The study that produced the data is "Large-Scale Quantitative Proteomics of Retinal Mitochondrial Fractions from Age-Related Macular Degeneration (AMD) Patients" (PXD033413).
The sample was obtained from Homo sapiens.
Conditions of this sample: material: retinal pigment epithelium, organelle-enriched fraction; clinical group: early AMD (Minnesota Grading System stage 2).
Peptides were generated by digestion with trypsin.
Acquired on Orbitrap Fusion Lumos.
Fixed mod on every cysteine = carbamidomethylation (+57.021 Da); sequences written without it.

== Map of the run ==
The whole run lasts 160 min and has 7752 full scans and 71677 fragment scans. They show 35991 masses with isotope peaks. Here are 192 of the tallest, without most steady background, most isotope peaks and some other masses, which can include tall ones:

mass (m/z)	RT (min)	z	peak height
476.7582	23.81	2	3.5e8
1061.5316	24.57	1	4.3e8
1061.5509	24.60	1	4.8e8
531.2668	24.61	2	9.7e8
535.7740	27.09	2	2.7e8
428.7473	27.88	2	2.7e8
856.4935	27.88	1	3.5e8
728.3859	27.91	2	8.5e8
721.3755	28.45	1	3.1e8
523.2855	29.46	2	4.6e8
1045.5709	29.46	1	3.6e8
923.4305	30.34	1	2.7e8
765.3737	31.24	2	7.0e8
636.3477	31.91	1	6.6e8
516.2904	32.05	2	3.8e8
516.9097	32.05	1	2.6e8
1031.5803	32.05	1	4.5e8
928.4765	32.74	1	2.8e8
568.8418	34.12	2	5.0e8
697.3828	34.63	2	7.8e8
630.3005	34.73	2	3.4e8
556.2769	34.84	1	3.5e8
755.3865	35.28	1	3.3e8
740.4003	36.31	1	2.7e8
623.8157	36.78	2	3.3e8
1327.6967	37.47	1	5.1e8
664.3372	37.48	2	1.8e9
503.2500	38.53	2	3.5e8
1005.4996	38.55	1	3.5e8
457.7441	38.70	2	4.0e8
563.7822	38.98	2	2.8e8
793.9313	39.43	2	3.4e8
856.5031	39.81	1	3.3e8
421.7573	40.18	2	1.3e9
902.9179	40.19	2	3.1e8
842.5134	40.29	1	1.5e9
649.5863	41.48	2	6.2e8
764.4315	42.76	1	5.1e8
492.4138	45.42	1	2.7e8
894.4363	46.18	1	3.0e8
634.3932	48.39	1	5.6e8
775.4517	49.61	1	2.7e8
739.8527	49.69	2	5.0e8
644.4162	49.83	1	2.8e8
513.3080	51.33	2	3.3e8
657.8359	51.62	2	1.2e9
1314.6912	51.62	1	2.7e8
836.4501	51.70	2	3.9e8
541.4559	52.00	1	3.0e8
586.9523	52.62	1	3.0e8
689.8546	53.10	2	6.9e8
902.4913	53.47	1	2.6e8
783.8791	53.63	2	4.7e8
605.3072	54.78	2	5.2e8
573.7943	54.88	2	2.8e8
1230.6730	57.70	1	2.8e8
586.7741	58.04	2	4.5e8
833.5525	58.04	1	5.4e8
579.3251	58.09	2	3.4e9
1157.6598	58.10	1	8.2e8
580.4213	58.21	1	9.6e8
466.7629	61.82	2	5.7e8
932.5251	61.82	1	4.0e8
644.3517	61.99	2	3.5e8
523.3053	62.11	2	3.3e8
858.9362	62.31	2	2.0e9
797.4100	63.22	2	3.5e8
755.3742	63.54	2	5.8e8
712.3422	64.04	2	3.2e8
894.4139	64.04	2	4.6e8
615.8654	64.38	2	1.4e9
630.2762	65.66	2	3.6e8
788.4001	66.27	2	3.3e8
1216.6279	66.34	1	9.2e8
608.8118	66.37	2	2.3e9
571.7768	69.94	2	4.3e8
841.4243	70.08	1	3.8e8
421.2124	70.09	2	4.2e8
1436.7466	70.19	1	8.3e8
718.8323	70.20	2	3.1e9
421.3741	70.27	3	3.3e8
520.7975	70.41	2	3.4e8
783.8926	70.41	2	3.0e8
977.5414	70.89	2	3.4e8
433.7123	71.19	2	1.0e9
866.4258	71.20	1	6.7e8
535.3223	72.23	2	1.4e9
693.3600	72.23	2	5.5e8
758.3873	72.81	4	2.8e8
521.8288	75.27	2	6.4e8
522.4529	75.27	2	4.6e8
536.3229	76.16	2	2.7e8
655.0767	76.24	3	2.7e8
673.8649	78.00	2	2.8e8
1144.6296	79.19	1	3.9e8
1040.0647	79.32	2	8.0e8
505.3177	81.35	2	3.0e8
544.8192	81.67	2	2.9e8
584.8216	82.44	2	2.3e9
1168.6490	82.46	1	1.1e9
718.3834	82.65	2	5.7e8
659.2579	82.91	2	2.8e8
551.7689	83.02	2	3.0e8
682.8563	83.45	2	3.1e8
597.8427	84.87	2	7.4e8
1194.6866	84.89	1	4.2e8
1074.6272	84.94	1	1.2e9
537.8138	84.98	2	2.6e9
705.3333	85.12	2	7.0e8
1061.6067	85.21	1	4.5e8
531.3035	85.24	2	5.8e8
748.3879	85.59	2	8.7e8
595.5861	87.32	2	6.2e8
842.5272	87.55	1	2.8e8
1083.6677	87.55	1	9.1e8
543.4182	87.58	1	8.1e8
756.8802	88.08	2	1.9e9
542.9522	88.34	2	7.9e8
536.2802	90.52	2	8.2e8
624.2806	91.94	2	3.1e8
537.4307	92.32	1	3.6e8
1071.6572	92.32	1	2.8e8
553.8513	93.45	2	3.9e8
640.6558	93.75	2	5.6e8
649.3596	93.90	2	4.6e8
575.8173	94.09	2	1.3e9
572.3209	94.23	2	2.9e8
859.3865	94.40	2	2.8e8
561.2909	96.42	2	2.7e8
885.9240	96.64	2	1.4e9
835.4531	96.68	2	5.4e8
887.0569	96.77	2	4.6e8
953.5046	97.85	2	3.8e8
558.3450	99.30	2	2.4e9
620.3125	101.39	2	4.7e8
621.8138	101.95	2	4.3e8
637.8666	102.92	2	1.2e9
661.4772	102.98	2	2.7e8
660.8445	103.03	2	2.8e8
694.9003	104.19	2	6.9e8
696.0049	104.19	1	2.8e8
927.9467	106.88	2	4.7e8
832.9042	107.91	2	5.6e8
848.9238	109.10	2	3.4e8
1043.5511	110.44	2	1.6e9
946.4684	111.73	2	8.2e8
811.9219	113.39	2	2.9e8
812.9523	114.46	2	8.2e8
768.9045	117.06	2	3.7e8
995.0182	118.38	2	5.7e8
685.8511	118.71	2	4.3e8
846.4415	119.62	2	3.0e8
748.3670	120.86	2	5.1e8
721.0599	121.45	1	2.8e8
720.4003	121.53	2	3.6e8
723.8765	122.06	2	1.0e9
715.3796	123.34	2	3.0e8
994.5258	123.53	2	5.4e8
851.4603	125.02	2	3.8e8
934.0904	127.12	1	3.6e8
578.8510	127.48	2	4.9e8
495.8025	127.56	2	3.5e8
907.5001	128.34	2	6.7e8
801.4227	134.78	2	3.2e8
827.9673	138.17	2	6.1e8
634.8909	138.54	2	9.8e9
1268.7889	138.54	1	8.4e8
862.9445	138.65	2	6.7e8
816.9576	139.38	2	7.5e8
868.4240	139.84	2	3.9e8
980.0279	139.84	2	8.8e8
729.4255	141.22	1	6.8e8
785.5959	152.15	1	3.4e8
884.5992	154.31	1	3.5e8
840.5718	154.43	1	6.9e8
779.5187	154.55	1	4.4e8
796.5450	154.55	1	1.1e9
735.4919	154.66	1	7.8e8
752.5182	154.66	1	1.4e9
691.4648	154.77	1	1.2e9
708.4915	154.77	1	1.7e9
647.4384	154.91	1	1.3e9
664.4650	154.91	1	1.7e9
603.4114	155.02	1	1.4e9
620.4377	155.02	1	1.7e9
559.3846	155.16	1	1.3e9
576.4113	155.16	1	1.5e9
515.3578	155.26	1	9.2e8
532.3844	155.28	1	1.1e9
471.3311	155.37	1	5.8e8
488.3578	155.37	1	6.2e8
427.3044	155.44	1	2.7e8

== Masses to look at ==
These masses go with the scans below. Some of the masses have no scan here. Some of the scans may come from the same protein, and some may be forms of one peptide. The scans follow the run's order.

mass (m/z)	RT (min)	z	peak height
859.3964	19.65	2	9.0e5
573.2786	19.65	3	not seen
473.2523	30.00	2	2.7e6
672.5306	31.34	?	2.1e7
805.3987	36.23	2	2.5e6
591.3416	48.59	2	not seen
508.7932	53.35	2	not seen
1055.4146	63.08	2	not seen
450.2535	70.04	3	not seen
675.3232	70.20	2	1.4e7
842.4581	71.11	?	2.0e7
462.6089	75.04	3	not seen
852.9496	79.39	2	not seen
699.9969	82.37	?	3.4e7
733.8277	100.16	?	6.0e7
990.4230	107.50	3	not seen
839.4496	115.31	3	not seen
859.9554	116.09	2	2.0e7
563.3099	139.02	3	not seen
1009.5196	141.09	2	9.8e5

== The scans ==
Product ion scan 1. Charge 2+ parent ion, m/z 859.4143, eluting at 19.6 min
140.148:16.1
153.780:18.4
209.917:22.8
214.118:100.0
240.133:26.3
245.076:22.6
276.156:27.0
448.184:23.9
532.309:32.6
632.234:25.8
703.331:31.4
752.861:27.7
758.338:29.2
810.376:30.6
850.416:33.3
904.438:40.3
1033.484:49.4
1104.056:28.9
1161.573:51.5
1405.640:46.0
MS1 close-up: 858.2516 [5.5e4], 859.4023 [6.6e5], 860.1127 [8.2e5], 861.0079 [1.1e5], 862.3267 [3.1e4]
Peptide call: VNVDEKEEQDQKEK
ID confidence: confident
Protein: Neurobeachin-like protein 1 (NBEAL1, Q6ZS30)
Explained peaks: 214.118 b2+; 1161.573 y9+; 1033.484 y8+; 1405.640 y11+; 904.438 y7+; 850.416 precursor-H2O++; 532.309 y4+; 703.331 y11++; 752.861 y12++; 276.156 y2+; 245.076 internal-DE

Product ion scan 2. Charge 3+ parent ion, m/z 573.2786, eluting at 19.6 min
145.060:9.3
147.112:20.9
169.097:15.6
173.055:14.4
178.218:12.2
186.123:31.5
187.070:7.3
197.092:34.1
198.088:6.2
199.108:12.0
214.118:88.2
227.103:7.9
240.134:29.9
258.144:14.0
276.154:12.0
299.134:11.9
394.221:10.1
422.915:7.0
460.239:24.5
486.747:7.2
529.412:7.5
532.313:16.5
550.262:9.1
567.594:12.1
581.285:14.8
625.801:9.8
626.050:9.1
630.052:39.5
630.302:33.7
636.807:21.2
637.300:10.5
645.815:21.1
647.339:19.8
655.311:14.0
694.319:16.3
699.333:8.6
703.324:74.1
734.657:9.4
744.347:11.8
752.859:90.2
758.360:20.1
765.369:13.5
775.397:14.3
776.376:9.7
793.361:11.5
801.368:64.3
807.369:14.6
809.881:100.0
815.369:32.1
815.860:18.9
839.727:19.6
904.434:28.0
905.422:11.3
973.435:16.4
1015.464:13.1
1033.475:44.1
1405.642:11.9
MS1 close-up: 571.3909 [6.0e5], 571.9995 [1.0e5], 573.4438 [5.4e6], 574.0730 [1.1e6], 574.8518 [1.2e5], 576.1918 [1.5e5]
The same neutral mass as scan 1, in a different charge state and at about the same time. The peaks in common include scan 1's b2+, y2+, y4+, y7+, y8+, y11+, y11++ and y12++.
Peptide call: VNVDEKEEQDQKEK
ID confidence: confident
Protein: Neurobeachin-like protein 1 (NBEAL1, Q6ZS30)
Explained peaks: 809.881 y13++; 752.859 y12++; 214.118 b2+; 703.324 y11++; 801.368 y13-NH3++; 1033.475 y8+; 197.092 b2-NH3+; 630.302 y5-NH3+; 186.123 a2+; 904.434 y7+; 636.807 y10-H2O++; 645.815 y10++; 147.112 y1+; 758.360 y6-NH3+; 647.339 y5+; 532.313 y4+; 694.319 y11-H2O++; 581.285 y9++; 775.397 y6+; 258.144 y2-H2O+; 1015.464 y8-H2O+; 567.594 precursor-NH3+++; 276.154 y2+; 1405.642 y11+; 744.347 y12-NH3++; 637.300 y10-NH3++

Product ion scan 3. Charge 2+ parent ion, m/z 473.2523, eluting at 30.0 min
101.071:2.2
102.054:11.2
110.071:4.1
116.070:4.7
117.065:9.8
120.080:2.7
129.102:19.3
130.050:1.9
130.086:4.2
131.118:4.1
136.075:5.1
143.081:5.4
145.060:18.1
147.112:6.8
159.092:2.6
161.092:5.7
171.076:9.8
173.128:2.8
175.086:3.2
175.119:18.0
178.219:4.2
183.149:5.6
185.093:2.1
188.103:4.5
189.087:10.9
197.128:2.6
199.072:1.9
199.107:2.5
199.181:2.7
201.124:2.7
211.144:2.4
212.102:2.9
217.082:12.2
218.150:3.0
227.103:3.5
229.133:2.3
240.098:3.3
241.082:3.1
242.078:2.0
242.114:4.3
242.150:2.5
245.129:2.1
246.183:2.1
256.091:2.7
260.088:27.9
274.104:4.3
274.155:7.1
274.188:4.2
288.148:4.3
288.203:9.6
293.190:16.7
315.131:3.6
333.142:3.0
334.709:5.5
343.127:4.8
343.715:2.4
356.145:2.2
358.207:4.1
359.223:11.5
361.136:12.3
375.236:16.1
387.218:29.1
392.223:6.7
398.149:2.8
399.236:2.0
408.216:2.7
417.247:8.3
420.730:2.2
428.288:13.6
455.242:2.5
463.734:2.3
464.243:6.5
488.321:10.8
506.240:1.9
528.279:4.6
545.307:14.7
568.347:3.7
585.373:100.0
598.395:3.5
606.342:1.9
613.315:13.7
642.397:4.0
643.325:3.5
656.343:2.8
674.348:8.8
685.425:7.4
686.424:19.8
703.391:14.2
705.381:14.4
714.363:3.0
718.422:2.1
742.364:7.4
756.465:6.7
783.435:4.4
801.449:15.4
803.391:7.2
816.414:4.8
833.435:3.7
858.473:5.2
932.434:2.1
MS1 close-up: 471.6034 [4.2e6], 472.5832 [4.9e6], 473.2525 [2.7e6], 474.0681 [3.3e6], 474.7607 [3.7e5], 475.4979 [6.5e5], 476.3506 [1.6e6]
Peptide call: SGDTPITVR
ID confidence: confident
Protein: Sideroflexin-3 (SFXN3, Q9BWM7)
Explained peaks: 585.373 y5+; 260.088 b3+; 686.424 y6+; 145.060 b2+; 175.119 y1+; 293.190 y5++; 375.236 y3+; 801.449 y7+; 361.136 b4+; 217.082 internal-DT; 189.087 internal-DT-CO; 488.321 y4+; 117.065 a2+; 392.223 y7-H2O++; 464.243 precursor-H2O++; 183.149 internal-PI-CO; 334.709 y6-H2O++; 858.473 y8+; 343.127 b4-H2O+; 783.435 y7-H2O+; 274.104 internal-GDT; 274.188 y2+; 358.207 y3-NH3+; 568.347 y5-NH3+; 333.142 a4+; 173.128 internal-TV-CO; 201.124 internal-TV; 256.091 internal-GDT-H2O; 199.107 internal-TP; 211.144 internal-PI; 343.715 y6++; 420.730 y8-H2O++; 242.078 b3-H2O+; 199.072 internal-DT-H2O

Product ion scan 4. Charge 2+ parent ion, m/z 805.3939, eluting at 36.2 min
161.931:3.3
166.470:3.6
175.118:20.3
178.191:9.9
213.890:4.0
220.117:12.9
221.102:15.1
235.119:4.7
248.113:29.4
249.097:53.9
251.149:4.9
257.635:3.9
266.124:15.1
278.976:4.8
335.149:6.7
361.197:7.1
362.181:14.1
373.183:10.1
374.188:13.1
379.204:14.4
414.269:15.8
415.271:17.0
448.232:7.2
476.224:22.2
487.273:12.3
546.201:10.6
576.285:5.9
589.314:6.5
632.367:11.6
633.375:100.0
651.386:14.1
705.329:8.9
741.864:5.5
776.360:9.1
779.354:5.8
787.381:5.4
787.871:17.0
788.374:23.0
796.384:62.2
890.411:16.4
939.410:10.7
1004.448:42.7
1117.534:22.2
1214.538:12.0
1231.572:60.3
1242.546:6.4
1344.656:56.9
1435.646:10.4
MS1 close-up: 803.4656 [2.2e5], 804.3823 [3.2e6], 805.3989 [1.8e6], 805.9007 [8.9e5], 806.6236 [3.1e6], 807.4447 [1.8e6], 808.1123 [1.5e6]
Peptide call: QHLNLNNAEQLCR
ID confidence: confident
Protein: Phosphatidylserine lipase ABHD16A (ABHD16A, O95870)
Explained peaks: 796.384 precursor-H2O++; 1231.572 y10+; 1344.656 y11+; 249.097 b2-NH3+; 1004.448 y8+; 248.113 b2-H2O+; 1117.534 y9+; 476.224 b4-NH3+; 175.118 y1+; 890.411 y7+; 266.124 b2+; 379.204 b3+; 362.181 b3-NH3+; 1214.538 y10-NH3+; 1435.646 b12+; 776.360 y6+; 705.329 y5+; 448.232 y3+; 361.197 b3-H2O+; 335.149 y2+; 589.314 b5-NH3+; 576.285 y4+; 251.149 internal-HL

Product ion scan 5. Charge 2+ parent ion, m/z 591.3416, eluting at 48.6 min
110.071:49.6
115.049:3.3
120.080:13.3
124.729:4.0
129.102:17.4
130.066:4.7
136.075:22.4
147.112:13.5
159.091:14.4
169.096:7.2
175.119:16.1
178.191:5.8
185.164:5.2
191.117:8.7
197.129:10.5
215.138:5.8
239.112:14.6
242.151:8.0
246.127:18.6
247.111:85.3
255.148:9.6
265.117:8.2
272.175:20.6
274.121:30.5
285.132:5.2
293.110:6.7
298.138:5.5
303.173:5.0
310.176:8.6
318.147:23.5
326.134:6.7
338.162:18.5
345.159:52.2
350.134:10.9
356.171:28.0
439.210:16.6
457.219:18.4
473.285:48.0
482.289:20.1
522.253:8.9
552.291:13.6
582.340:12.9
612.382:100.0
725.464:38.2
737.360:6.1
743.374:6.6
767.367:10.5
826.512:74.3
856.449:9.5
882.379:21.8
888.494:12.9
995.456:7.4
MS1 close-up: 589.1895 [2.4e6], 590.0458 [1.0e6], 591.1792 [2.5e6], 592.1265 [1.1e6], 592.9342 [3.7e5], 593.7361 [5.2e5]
Peptide call: AFHTIPVIQR
ID confidence: confident
Protein: All-trans-retinol 13,14-reductase (RETSAT, Q6NUM9)
Explained peaks: 612.382 y5+; 826.512 y7+; 110.071 imm H; 473.285 y8-H2O++; 725.464 y6+; 356.171 b3+; 482.289 y8++; 338.162 b3-H2O+; 457.219 b4+; 439.210 b4-H2O+; 175.119 y1+; 239.112 internal-HT; 552.291 b5-H2O+; 120.080 imm F; 582.340 precursor-H2O++; 197.129 internal-PV; 191.117 a2+; 242.151 internal-IQ; 215.138 internal-TI; 285.132 internal-FH

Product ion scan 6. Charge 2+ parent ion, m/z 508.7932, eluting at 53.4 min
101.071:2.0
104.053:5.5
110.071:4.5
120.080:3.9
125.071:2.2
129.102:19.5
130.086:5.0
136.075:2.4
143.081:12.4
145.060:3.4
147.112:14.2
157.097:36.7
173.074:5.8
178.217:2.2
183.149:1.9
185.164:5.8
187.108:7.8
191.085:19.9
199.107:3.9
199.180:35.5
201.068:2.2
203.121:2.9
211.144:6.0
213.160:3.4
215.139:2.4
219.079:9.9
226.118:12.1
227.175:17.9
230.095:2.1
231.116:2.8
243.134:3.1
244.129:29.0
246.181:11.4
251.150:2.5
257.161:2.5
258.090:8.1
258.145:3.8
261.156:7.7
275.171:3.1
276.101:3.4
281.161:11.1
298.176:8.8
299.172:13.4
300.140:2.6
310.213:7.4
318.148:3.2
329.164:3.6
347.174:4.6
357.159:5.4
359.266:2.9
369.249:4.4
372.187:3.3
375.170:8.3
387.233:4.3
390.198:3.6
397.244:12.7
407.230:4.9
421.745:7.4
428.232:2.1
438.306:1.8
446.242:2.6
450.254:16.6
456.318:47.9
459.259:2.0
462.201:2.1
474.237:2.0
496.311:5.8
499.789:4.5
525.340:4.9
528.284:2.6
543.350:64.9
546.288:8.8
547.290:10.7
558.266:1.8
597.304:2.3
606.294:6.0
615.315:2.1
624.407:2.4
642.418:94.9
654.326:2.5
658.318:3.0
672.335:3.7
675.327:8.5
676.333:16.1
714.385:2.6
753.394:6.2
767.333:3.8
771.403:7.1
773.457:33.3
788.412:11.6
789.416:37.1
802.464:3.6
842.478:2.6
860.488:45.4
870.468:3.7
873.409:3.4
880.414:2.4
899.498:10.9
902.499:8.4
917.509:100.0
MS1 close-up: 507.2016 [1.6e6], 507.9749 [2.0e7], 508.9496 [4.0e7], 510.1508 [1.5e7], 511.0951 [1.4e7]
Peptide call: VGSMVSPLVK
ID confidence: confident
Protein: Organic anion transporter 3 (SLC22A8, Q8TCC7)
Explained peaks: 917.509 y9+; 642.418 y6+; 543.350 y5+; 456.318 y4+; 860.488 y8+; 157.097 b2+; 773.457 y7+; 244.129 b3+; 191.085 internal-SM-CO; 129.102 a2+; 450.254 y9-H2O++; 147.112 y1+; 397.244 internal-VSPL; 226.118 b3-H2O+; 246.181 y2+; 899.498 y9-H2O+; 219.079 internal-SM; 298.176 internal-SPL; 375.170 b4+; 258.090 internal-GSM-H2O; 187.108 internal-VS; 310.213 internal-PLV; 421.745 y8-H2O++; 771.403 b8+; 753.394 b8-H2O+; 211.144 internal-PL; 185.164 internal-LV-CO; 104.053 imm M; 357.159 b4-H2O+; 130.086 y1-NH3+; 525.340 y5-H2O+; 347.174 a4+; 499.789 precursor-H2O++; 387.233 y7++; 870.468 b9+; 145.060 internal-GS; 276.101 internal-GSM; 213.160 internal-LV; 318.148 internal-SMV; 658.318 b7+; 203.121 internal-MV-CO; 359.266 y3+; 231.116 internal-MV; 446.242 a5+; 842.478 y8-H2O+; 624.407 y6-H2O+; 201.068 internal-SM-H2O; 459.259 y9++; 474.237 b5+; 183.149 internal-PL-CO; 438.306 y4-H2O+
Apparently also in the isolation window: LLLEGVENK, 2+, precursor 507.79. Ions: 227.175 b2+; 261.156 y2+; 390.198 y3+; 546.288 y5+; 675.327 y6+; 788.412 y7+

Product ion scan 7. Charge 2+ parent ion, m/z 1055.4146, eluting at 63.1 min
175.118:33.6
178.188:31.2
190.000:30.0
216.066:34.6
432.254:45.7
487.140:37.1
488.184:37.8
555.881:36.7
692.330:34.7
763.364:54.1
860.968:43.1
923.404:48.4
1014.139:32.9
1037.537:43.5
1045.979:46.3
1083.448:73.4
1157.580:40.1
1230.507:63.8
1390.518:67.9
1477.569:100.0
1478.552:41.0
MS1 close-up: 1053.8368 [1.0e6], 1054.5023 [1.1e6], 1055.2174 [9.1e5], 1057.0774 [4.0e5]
Peptide call: FNQDQSCFCCAMETGVR
ID confidence: confident
Protein: WD repeat domain phosphoinositide-interacting protein 4 (WDR45, Q9Y484)
Explained peaks: 1477.569 y12+; 1083.448 y9+; 1390.518 y11+; 1230.507 y10+; 763.364 y7+; 923.404 y8+; 432.254 y4+; 488.184 b4-NH3+; 692.330 y6+; 175.118 y1+

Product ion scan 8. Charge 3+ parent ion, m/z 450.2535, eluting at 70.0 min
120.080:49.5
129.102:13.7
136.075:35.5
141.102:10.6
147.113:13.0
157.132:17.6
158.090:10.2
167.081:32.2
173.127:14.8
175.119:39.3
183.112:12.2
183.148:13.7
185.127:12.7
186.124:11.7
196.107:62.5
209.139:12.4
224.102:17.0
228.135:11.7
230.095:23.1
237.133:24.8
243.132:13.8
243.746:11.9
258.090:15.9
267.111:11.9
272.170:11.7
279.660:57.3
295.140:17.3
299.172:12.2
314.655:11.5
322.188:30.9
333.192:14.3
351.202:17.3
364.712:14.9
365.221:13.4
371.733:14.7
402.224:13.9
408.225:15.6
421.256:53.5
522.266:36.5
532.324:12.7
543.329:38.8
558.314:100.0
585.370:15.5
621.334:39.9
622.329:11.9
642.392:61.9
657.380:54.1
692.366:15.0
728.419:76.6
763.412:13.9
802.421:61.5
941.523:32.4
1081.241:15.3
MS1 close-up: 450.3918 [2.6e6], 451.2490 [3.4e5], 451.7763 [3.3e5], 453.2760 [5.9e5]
Peptide call: GS(-18.01)PAINVAVHVFR
ID confidence: leaning
Protein: Transthyretin (TTR, P02766), if the peptide is right
Explained peaks: 558.314 y4+; 728.419 y6+; 196.107 a3+; 279.660 y4++; 657.380 y5+; 421.256 y3+; 120.080 imm F; 621.334 b7+; 175.119 y1+; 522.266 b6+; 941.523 y8+; 167.081 internal-S(-18.01)P; 322.188 y2+; 237.133 internal-VH; 157.132 internal-AI-CO; 351.202 internal-S(-18.01)PAI; 295.140 b4+; 224.102 b3+; 408.225 b5+; 692.366 b8+; 364.712 y6++; 185.127 internal-AI; 209.139 internal-VH-CO; 299.172 internal-AIN; 228.135 internal-IN; 158.090 y1-NH3+

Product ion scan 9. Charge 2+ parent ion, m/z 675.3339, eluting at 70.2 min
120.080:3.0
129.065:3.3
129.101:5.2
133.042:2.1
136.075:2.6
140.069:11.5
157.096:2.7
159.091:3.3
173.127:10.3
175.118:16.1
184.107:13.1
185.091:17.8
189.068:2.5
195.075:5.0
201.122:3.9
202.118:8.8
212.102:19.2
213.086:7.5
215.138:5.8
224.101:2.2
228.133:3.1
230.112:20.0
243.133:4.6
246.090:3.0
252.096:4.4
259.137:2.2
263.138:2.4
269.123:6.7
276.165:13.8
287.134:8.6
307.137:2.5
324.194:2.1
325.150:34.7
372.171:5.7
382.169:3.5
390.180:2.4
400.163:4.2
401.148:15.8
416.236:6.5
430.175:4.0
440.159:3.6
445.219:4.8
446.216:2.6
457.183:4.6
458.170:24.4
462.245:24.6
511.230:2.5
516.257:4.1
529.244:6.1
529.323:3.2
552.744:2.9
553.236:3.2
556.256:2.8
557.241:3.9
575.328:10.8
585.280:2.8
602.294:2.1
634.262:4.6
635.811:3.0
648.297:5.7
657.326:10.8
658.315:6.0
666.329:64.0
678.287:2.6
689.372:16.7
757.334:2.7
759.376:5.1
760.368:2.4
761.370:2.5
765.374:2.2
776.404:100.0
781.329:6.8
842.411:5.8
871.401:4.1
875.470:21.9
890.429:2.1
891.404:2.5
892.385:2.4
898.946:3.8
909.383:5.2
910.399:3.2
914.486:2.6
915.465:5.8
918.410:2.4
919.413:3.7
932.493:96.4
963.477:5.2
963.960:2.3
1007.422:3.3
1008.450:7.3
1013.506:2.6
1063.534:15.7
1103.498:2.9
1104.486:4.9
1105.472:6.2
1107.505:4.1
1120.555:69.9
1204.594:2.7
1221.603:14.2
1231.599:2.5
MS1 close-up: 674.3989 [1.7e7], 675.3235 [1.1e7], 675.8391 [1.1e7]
Peptide call: QTGMGVSNLWTR
ID confidence: confident
Protein: Organic anion transporter 3 (SLC22A8, Q8TCC7)
Explained peaks: 776.404 y6+; 932.493 y8+; 1120.555 y10+; 666.329 precursor-H2O++; 462.245 y3+; 458.170 b5-NH3+; 875.470 y7+; 230.112 b2+; 212.102 b2-H2O+; 689.372 y5+; 175.118 y1+; 401.148 b4-NH3+; 1063.534 y9+; 1221.603 y11+; 276.165 y2+; 575.328 y4+; 202.118 a2+; 287.134 b3+; 213.086 b2-NH3+; 269.123 b3-H2O+; 915.465 y8-NH3+; 129.101 internal-GV-CO; 759.376 y6-NH3+; 445.219 y3-NH3+; 457.183 b5-H2O+; 400.163 b4-H2O+; 871.401 b9-NH3+; 557.241 b6-NH3+; 159.091 imm W; 228.133 internal-NL; 246.090 internal-GMG; 556.256 b6-H2O+; 157.096 internal-GV; 757.334 b8-H2O+; 914.486 y8-H2O+; 189.068 internal-GM; 259.137 a3+; 602.294 y11-H2O++

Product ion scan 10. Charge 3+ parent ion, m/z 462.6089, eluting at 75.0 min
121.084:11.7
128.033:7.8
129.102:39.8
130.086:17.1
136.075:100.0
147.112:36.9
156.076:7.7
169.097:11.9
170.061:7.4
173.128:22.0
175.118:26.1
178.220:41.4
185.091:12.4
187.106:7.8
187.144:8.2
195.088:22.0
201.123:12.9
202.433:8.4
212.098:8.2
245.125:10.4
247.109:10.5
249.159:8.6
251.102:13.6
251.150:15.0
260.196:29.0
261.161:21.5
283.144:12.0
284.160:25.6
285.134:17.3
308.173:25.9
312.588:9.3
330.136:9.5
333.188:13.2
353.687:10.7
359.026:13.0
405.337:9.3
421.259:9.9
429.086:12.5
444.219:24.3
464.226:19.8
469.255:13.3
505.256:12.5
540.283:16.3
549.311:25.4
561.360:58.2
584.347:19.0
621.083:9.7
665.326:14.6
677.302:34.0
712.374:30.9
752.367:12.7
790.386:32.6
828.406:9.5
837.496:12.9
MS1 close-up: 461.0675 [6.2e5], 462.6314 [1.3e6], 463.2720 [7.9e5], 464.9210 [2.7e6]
Peptide call: IGHIQYLSTIIK
ID confidence: confident
Protein: Neurobeachin-like protein 1 (NBEAL1, Q6ZS30)
Explained peaks: 136.075 imm Y; 561.360 y5+; 129.102 y1-H2O+; 147.112 y1+; 712.374 b6+; 260.196 y2+; 308.173 b3+; 549.311 b5+; 130.086 y1-NH3+; 837.496 y7+; 421.259 b4+; 187.144 y3++

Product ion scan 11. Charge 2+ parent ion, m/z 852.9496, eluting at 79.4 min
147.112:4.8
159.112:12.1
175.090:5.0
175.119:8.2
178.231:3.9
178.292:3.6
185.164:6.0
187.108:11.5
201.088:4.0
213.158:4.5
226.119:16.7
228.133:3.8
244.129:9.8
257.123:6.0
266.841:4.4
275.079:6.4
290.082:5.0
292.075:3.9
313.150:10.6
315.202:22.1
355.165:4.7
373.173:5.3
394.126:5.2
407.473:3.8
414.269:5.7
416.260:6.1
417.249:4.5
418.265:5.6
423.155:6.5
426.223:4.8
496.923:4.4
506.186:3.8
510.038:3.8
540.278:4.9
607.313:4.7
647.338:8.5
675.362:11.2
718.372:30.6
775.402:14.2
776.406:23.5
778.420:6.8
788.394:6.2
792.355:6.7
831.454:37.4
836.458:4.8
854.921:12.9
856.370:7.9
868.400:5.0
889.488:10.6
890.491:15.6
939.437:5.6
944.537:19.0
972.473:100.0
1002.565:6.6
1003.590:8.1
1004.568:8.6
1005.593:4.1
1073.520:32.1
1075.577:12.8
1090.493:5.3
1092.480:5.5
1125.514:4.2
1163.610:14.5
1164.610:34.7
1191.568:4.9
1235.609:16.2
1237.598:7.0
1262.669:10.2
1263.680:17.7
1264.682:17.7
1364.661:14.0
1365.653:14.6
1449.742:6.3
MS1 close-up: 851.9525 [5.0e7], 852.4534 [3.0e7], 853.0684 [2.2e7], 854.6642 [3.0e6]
Peptide call: unassigned

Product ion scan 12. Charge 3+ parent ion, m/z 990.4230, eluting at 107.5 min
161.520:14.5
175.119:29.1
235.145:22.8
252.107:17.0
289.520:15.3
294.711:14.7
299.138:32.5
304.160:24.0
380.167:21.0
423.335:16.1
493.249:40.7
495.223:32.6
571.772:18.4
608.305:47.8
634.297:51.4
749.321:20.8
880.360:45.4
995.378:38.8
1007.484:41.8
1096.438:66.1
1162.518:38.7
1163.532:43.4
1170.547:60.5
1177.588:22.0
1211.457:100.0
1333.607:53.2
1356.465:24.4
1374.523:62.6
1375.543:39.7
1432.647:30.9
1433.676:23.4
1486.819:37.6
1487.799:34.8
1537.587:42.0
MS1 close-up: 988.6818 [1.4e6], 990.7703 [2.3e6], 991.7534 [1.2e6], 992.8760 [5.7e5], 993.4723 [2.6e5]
Peptide call: EDLHLPSTNYYVYYDTDMDQAMER
ID confidence: confident
Protein: All-trans-retinol 13,14-reductase (RETSAT, Q6NUM9)
Explained peaks: 1211.457 y10+; 1096.438 y9+; 1374.523 y11+; 1170.547 b10+; 1333.607 b11+; 634.297 y5+; 608.305 b5+; 880.360 y7+; 1537.587 y12+; 1007.484 b9+; 995.378 y8+; 495.223 b4+; 1432.647 b12+; 175.119 y1+; 304.160 y2+; 749.321 y6+

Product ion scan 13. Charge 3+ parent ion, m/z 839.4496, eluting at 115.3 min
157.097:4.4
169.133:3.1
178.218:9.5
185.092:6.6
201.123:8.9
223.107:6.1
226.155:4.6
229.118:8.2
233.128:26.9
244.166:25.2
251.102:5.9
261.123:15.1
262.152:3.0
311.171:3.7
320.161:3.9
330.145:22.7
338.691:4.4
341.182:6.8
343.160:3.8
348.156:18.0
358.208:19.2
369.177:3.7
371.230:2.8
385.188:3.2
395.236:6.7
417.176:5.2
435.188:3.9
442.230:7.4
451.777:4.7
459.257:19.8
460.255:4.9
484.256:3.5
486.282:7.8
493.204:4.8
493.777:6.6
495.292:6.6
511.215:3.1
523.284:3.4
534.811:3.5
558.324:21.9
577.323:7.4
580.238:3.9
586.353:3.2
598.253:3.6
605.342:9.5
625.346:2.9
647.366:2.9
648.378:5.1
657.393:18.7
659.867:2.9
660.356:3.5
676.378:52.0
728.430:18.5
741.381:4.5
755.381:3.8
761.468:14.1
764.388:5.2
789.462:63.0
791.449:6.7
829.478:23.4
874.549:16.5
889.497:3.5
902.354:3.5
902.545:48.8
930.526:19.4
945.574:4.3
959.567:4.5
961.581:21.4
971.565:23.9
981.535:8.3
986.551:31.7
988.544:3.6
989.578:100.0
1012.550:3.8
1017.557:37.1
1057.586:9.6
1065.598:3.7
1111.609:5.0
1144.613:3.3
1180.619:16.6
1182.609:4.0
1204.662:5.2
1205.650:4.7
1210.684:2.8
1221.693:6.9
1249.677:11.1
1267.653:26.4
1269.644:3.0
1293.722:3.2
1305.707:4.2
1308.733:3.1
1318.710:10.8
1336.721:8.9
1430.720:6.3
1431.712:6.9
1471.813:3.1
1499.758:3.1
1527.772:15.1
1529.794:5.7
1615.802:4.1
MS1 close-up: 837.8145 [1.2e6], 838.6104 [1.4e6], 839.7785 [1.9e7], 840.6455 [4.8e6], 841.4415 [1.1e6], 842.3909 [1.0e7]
Peptide call: RYTIAALLSPYSYSTTAVVTNPK
ID confidence: confident
Protein: Transthyretin (TTR, P02766)
Explained peaks: 989.578 b9+; 789.462 b7+; 676.378 b6+; 902.545 b8+; 1017.557 y10+; 233.128 internal-PY-CO; 1267.653 y12+; 244.166 y2+; 971.565 b9-H2O+; 829.478 y8+; 330.145 internal-SPY-H2O; 558.324 y5+; 961.581 a9+; 459.257 y4+; 930.526 y9+; 358.208 y3+; 657.393 y6+; 728.430 y7+; 348.156 internal-SPY; 1180.619 y11+; 874.549 a8+; 1527.772 y14+; 261.123 internal-PY; 761.468 a7+; 1318.710 b12-H2O+; 605.342 b5+; 201.123 internal-LS; 1336.721 b12+; 486.282 b9-H2O++; 442.230 y4-NH3+; 1431.712 y13+ isotope; 341.182 y3-NH3+; 395.236 b7++; 185.092 internal-SP; 495.292 b9++; 1430.720 y13+; 223.107 internal-YS-CO; 251.102 internal-YS; 764.388 y14++; 648.378 a6+; 451.777 b8++; 226.155 y2-H2O+; 338.691 b6++; 157.097 internal-SP-CO; 435.188 internal-SPYS; 755.381 y14-H2O++; 598.253 internal-PYSYS; 534.811 b10-H2O++; 660.356 b12-NH3++; 1308.733 a12+; 659.867 b12-H2O++; 625.346 b11++; 371.230 internal-TAVV
Apparently also in the isolation window: VETGVLKPGMVVTFAPVNVTTEVK, 3+, precursor 839.13. Ions: 229.118 b2+; 577.323 y5+; 889.497 y8+; 986.551 y9+; 1012.550 b10+; 1057.586 y10+; 1204.662 y11+; 1210.684 b12+; 1305.707 y12+

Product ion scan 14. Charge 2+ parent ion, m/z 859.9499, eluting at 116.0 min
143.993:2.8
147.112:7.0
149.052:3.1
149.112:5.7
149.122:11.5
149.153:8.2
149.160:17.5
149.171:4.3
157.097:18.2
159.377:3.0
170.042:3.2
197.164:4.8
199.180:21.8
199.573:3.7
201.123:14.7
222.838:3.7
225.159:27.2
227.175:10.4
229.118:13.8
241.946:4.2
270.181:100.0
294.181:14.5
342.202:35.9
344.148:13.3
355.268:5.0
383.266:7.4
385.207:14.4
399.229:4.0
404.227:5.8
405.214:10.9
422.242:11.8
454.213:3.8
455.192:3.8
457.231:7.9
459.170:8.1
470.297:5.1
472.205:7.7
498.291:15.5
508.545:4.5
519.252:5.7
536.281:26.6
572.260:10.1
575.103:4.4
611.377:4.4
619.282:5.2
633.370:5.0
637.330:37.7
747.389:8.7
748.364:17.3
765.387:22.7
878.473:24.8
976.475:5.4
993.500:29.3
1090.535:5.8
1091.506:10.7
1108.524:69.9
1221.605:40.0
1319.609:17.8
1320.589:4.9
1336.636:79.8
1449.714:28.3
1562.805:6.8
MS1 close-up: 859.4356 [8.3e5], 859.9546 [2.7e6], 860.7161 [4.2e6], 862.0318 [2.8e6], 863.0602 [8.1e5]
Peptide call: GVLLDIDDLQTNQFK
ID confidence: confident
Protein: Ras GTPase-activating-like protein IQGAP2 (IQGAP2, Q13576)
Explained peaks: 270.181 b3+; 1336.636 y11+; 1108.524 y9+; 1221.605 y10+; 637.330 y5+; 342.202 internal-LLD; 993.500 y8+; 1449.714 y12+; 536.281 y4+; 878.473 y7+; 765.387 y6+; 199.180 internal-LL-CO; 157.097 b2+; 1319.609 y11-NH3+; 748.364 y6-NH3+; 498.291 b5+; 201.123 internal-LD-CO; 294.181 y2+; 229.118 internal-LD; 422.242 y3+; 405.214 y3-NH3+; 1091.506 y9-NH3+; 227.175 internal-LL; 459.170 internal-DIDD; 457.231 internal-LDID; 472.205 internal-DDLQ; 383.266 b4+; 147.112 y1+; 1562.805 y13+; 404.227 y3-H2O+; 519.252 y4-NH3+; 976.475 y8-NH3+; 470.297 a5+; 355.268 a4+; 611.377 b6+

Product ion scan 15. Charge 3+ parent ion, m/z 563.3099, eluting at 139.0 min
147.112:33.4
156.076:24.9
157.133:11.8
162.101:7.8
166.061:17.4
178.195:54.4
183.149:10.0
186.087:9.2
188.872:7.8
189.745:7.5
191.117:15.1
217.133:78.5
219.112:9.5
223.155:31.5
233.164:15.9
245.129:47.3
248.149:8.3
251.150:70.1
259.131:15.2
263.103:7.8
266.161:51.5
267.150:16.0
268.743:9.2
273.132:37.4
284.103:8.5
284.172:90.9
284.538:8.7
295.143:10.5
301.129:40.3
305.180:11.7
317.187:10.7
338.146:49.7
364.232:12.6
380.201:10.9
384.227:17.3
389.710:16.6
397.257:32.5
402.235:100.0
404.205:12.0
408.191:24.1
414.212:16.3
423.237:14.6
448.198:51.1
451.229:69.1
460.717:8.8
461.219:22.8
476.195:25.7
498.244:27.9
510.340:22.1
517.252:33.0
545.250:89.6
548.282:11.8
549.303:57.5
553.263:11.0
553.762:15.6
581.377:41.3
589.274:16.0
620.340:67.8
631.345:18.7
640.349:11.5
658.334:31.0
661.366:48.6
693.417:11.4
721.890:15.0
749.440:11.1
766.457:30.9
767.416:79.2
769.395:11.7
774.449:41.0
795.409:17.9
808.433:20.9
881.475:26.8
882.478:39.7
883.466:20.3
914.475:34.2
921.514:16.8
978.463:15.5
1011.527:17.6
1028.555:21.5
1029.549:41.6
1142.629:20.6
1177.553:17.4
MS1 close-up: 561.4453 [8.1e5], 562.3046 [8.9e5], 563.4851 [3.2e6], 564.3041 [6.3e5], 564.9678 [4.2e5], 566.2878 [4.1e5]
Peptide call: AEHIPLLFFAFPSAK
ID confidence: confident
Protein: All-trans-retinol 13,14-reductase (RETSAT, Q6NUM9)
Explained peaks: 402.235 y4+; 451.229 b4+; 620.340 y6+; 549.303 y5+; 338.146 b3+; 661.366 b6+; 774.449 b7+; 914.475 y8+; 147.112 y1+; 384.227 y4-H2O+; 921.514 b8+; 423.237 a4+; 548.282 b5+; 305.180 y3+

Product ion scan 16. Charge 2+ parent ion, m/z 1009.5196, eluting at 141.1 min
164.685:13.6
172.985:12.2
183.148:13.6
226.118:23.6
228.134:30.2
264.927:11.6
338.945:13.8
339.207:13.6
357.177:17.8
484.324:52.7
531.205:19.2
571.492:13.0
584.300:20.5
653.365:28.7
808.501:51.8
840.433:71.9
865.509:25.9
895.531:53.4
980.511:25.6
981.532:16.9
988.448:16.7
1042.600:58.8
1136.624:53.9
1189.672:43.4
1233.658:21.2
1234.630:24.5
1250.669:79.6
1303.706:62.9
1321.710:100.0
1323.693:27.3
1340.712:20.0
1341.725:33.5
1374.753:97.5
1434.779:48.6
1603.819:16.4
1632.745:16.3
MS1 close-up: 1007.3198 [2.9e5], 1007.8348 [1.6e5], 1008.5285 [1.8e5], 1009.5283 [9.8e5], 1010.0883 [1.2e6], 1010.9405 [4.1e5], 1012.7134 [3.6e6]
Peptide call: ATENDIANFFSPLNPIRV
ID confidence: fairly confident
Protein: Heterogeneous nuclear ribonucleoprotein H3 (HNRNPH3, P31942)
Explained peaks: 1374.753 y12+; 1303.706 y11+; 1042.600 y9+; 895.531 y8+; 484.324 y4+; 808.501 y7+; 1189.672 y10+; 531.205 b5+

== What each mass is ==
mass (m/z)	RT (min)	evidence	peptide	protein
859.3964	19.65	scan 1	VNVDEKEEQDQKEK	NBEAL1
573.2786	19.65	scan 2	VNVDEKEEQDQKEK	NBEAL1
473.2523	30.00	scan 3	SGDTPITVR	SFXN3
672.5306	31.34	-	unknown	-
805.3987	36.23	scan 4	QHLNLNNAEQLCR	ABHD16A
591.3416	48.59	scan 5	AFHTIPVIQR	RETSAT
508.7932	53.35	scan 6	VGSMVSPLVK	SLC22A8
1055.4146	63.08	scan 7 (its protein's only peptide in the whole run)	FNQDQSCFCCAMETGVR	WDR45 (rests on one peptide)
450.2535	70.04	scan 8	GS(-18.01)PAINVAVHVFR (uncertain)	TTR, if the peptide is right
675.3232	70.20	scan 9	QTGMGVSNLWTR	SLC22A8
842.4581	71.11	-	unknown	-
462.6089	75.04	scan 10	IGHIQYLSTIIK	NBEAL1
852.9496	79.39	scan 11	unknown	-
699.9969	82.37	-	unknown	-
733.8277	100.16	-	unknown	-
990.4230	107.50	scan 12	EDLHLPSTNYYVYYDTDMDQAMER	RETSAT
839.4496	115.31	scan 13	RYTIAALLSPYSYSTTAVVTNPK	TTR
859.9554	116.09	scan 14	GVLLDIDDLQTNQFK	IQGAP2
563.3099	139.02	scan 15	AEHIPLLFFAFPSAK	RETSAT
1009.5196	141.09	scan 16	ATENDIANFFSPLNPIRV	HNRNPH3

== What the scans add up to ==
- Scans 1, 2 and 10: 2 peptides of Neurobeachin-like protein 1 (NBEAL1, Q6ZS30). These scans cover residues 1019-1030 and 1874-1887 of its 2694 residues.
- Scans 5, 12 and 15: 3 peptides of All-trans-retinol 13,14-reductase (RETSAT, Q6NUM9). These scans cover residues 300-309, 399-422 and 432-446 of its 610 residues.
- Scans 6 and 9: 2 peptides of Organic anion transporter 3 (SLC22A8, Q8TCC7). These scans cover residues 443-464 of its 542 residues.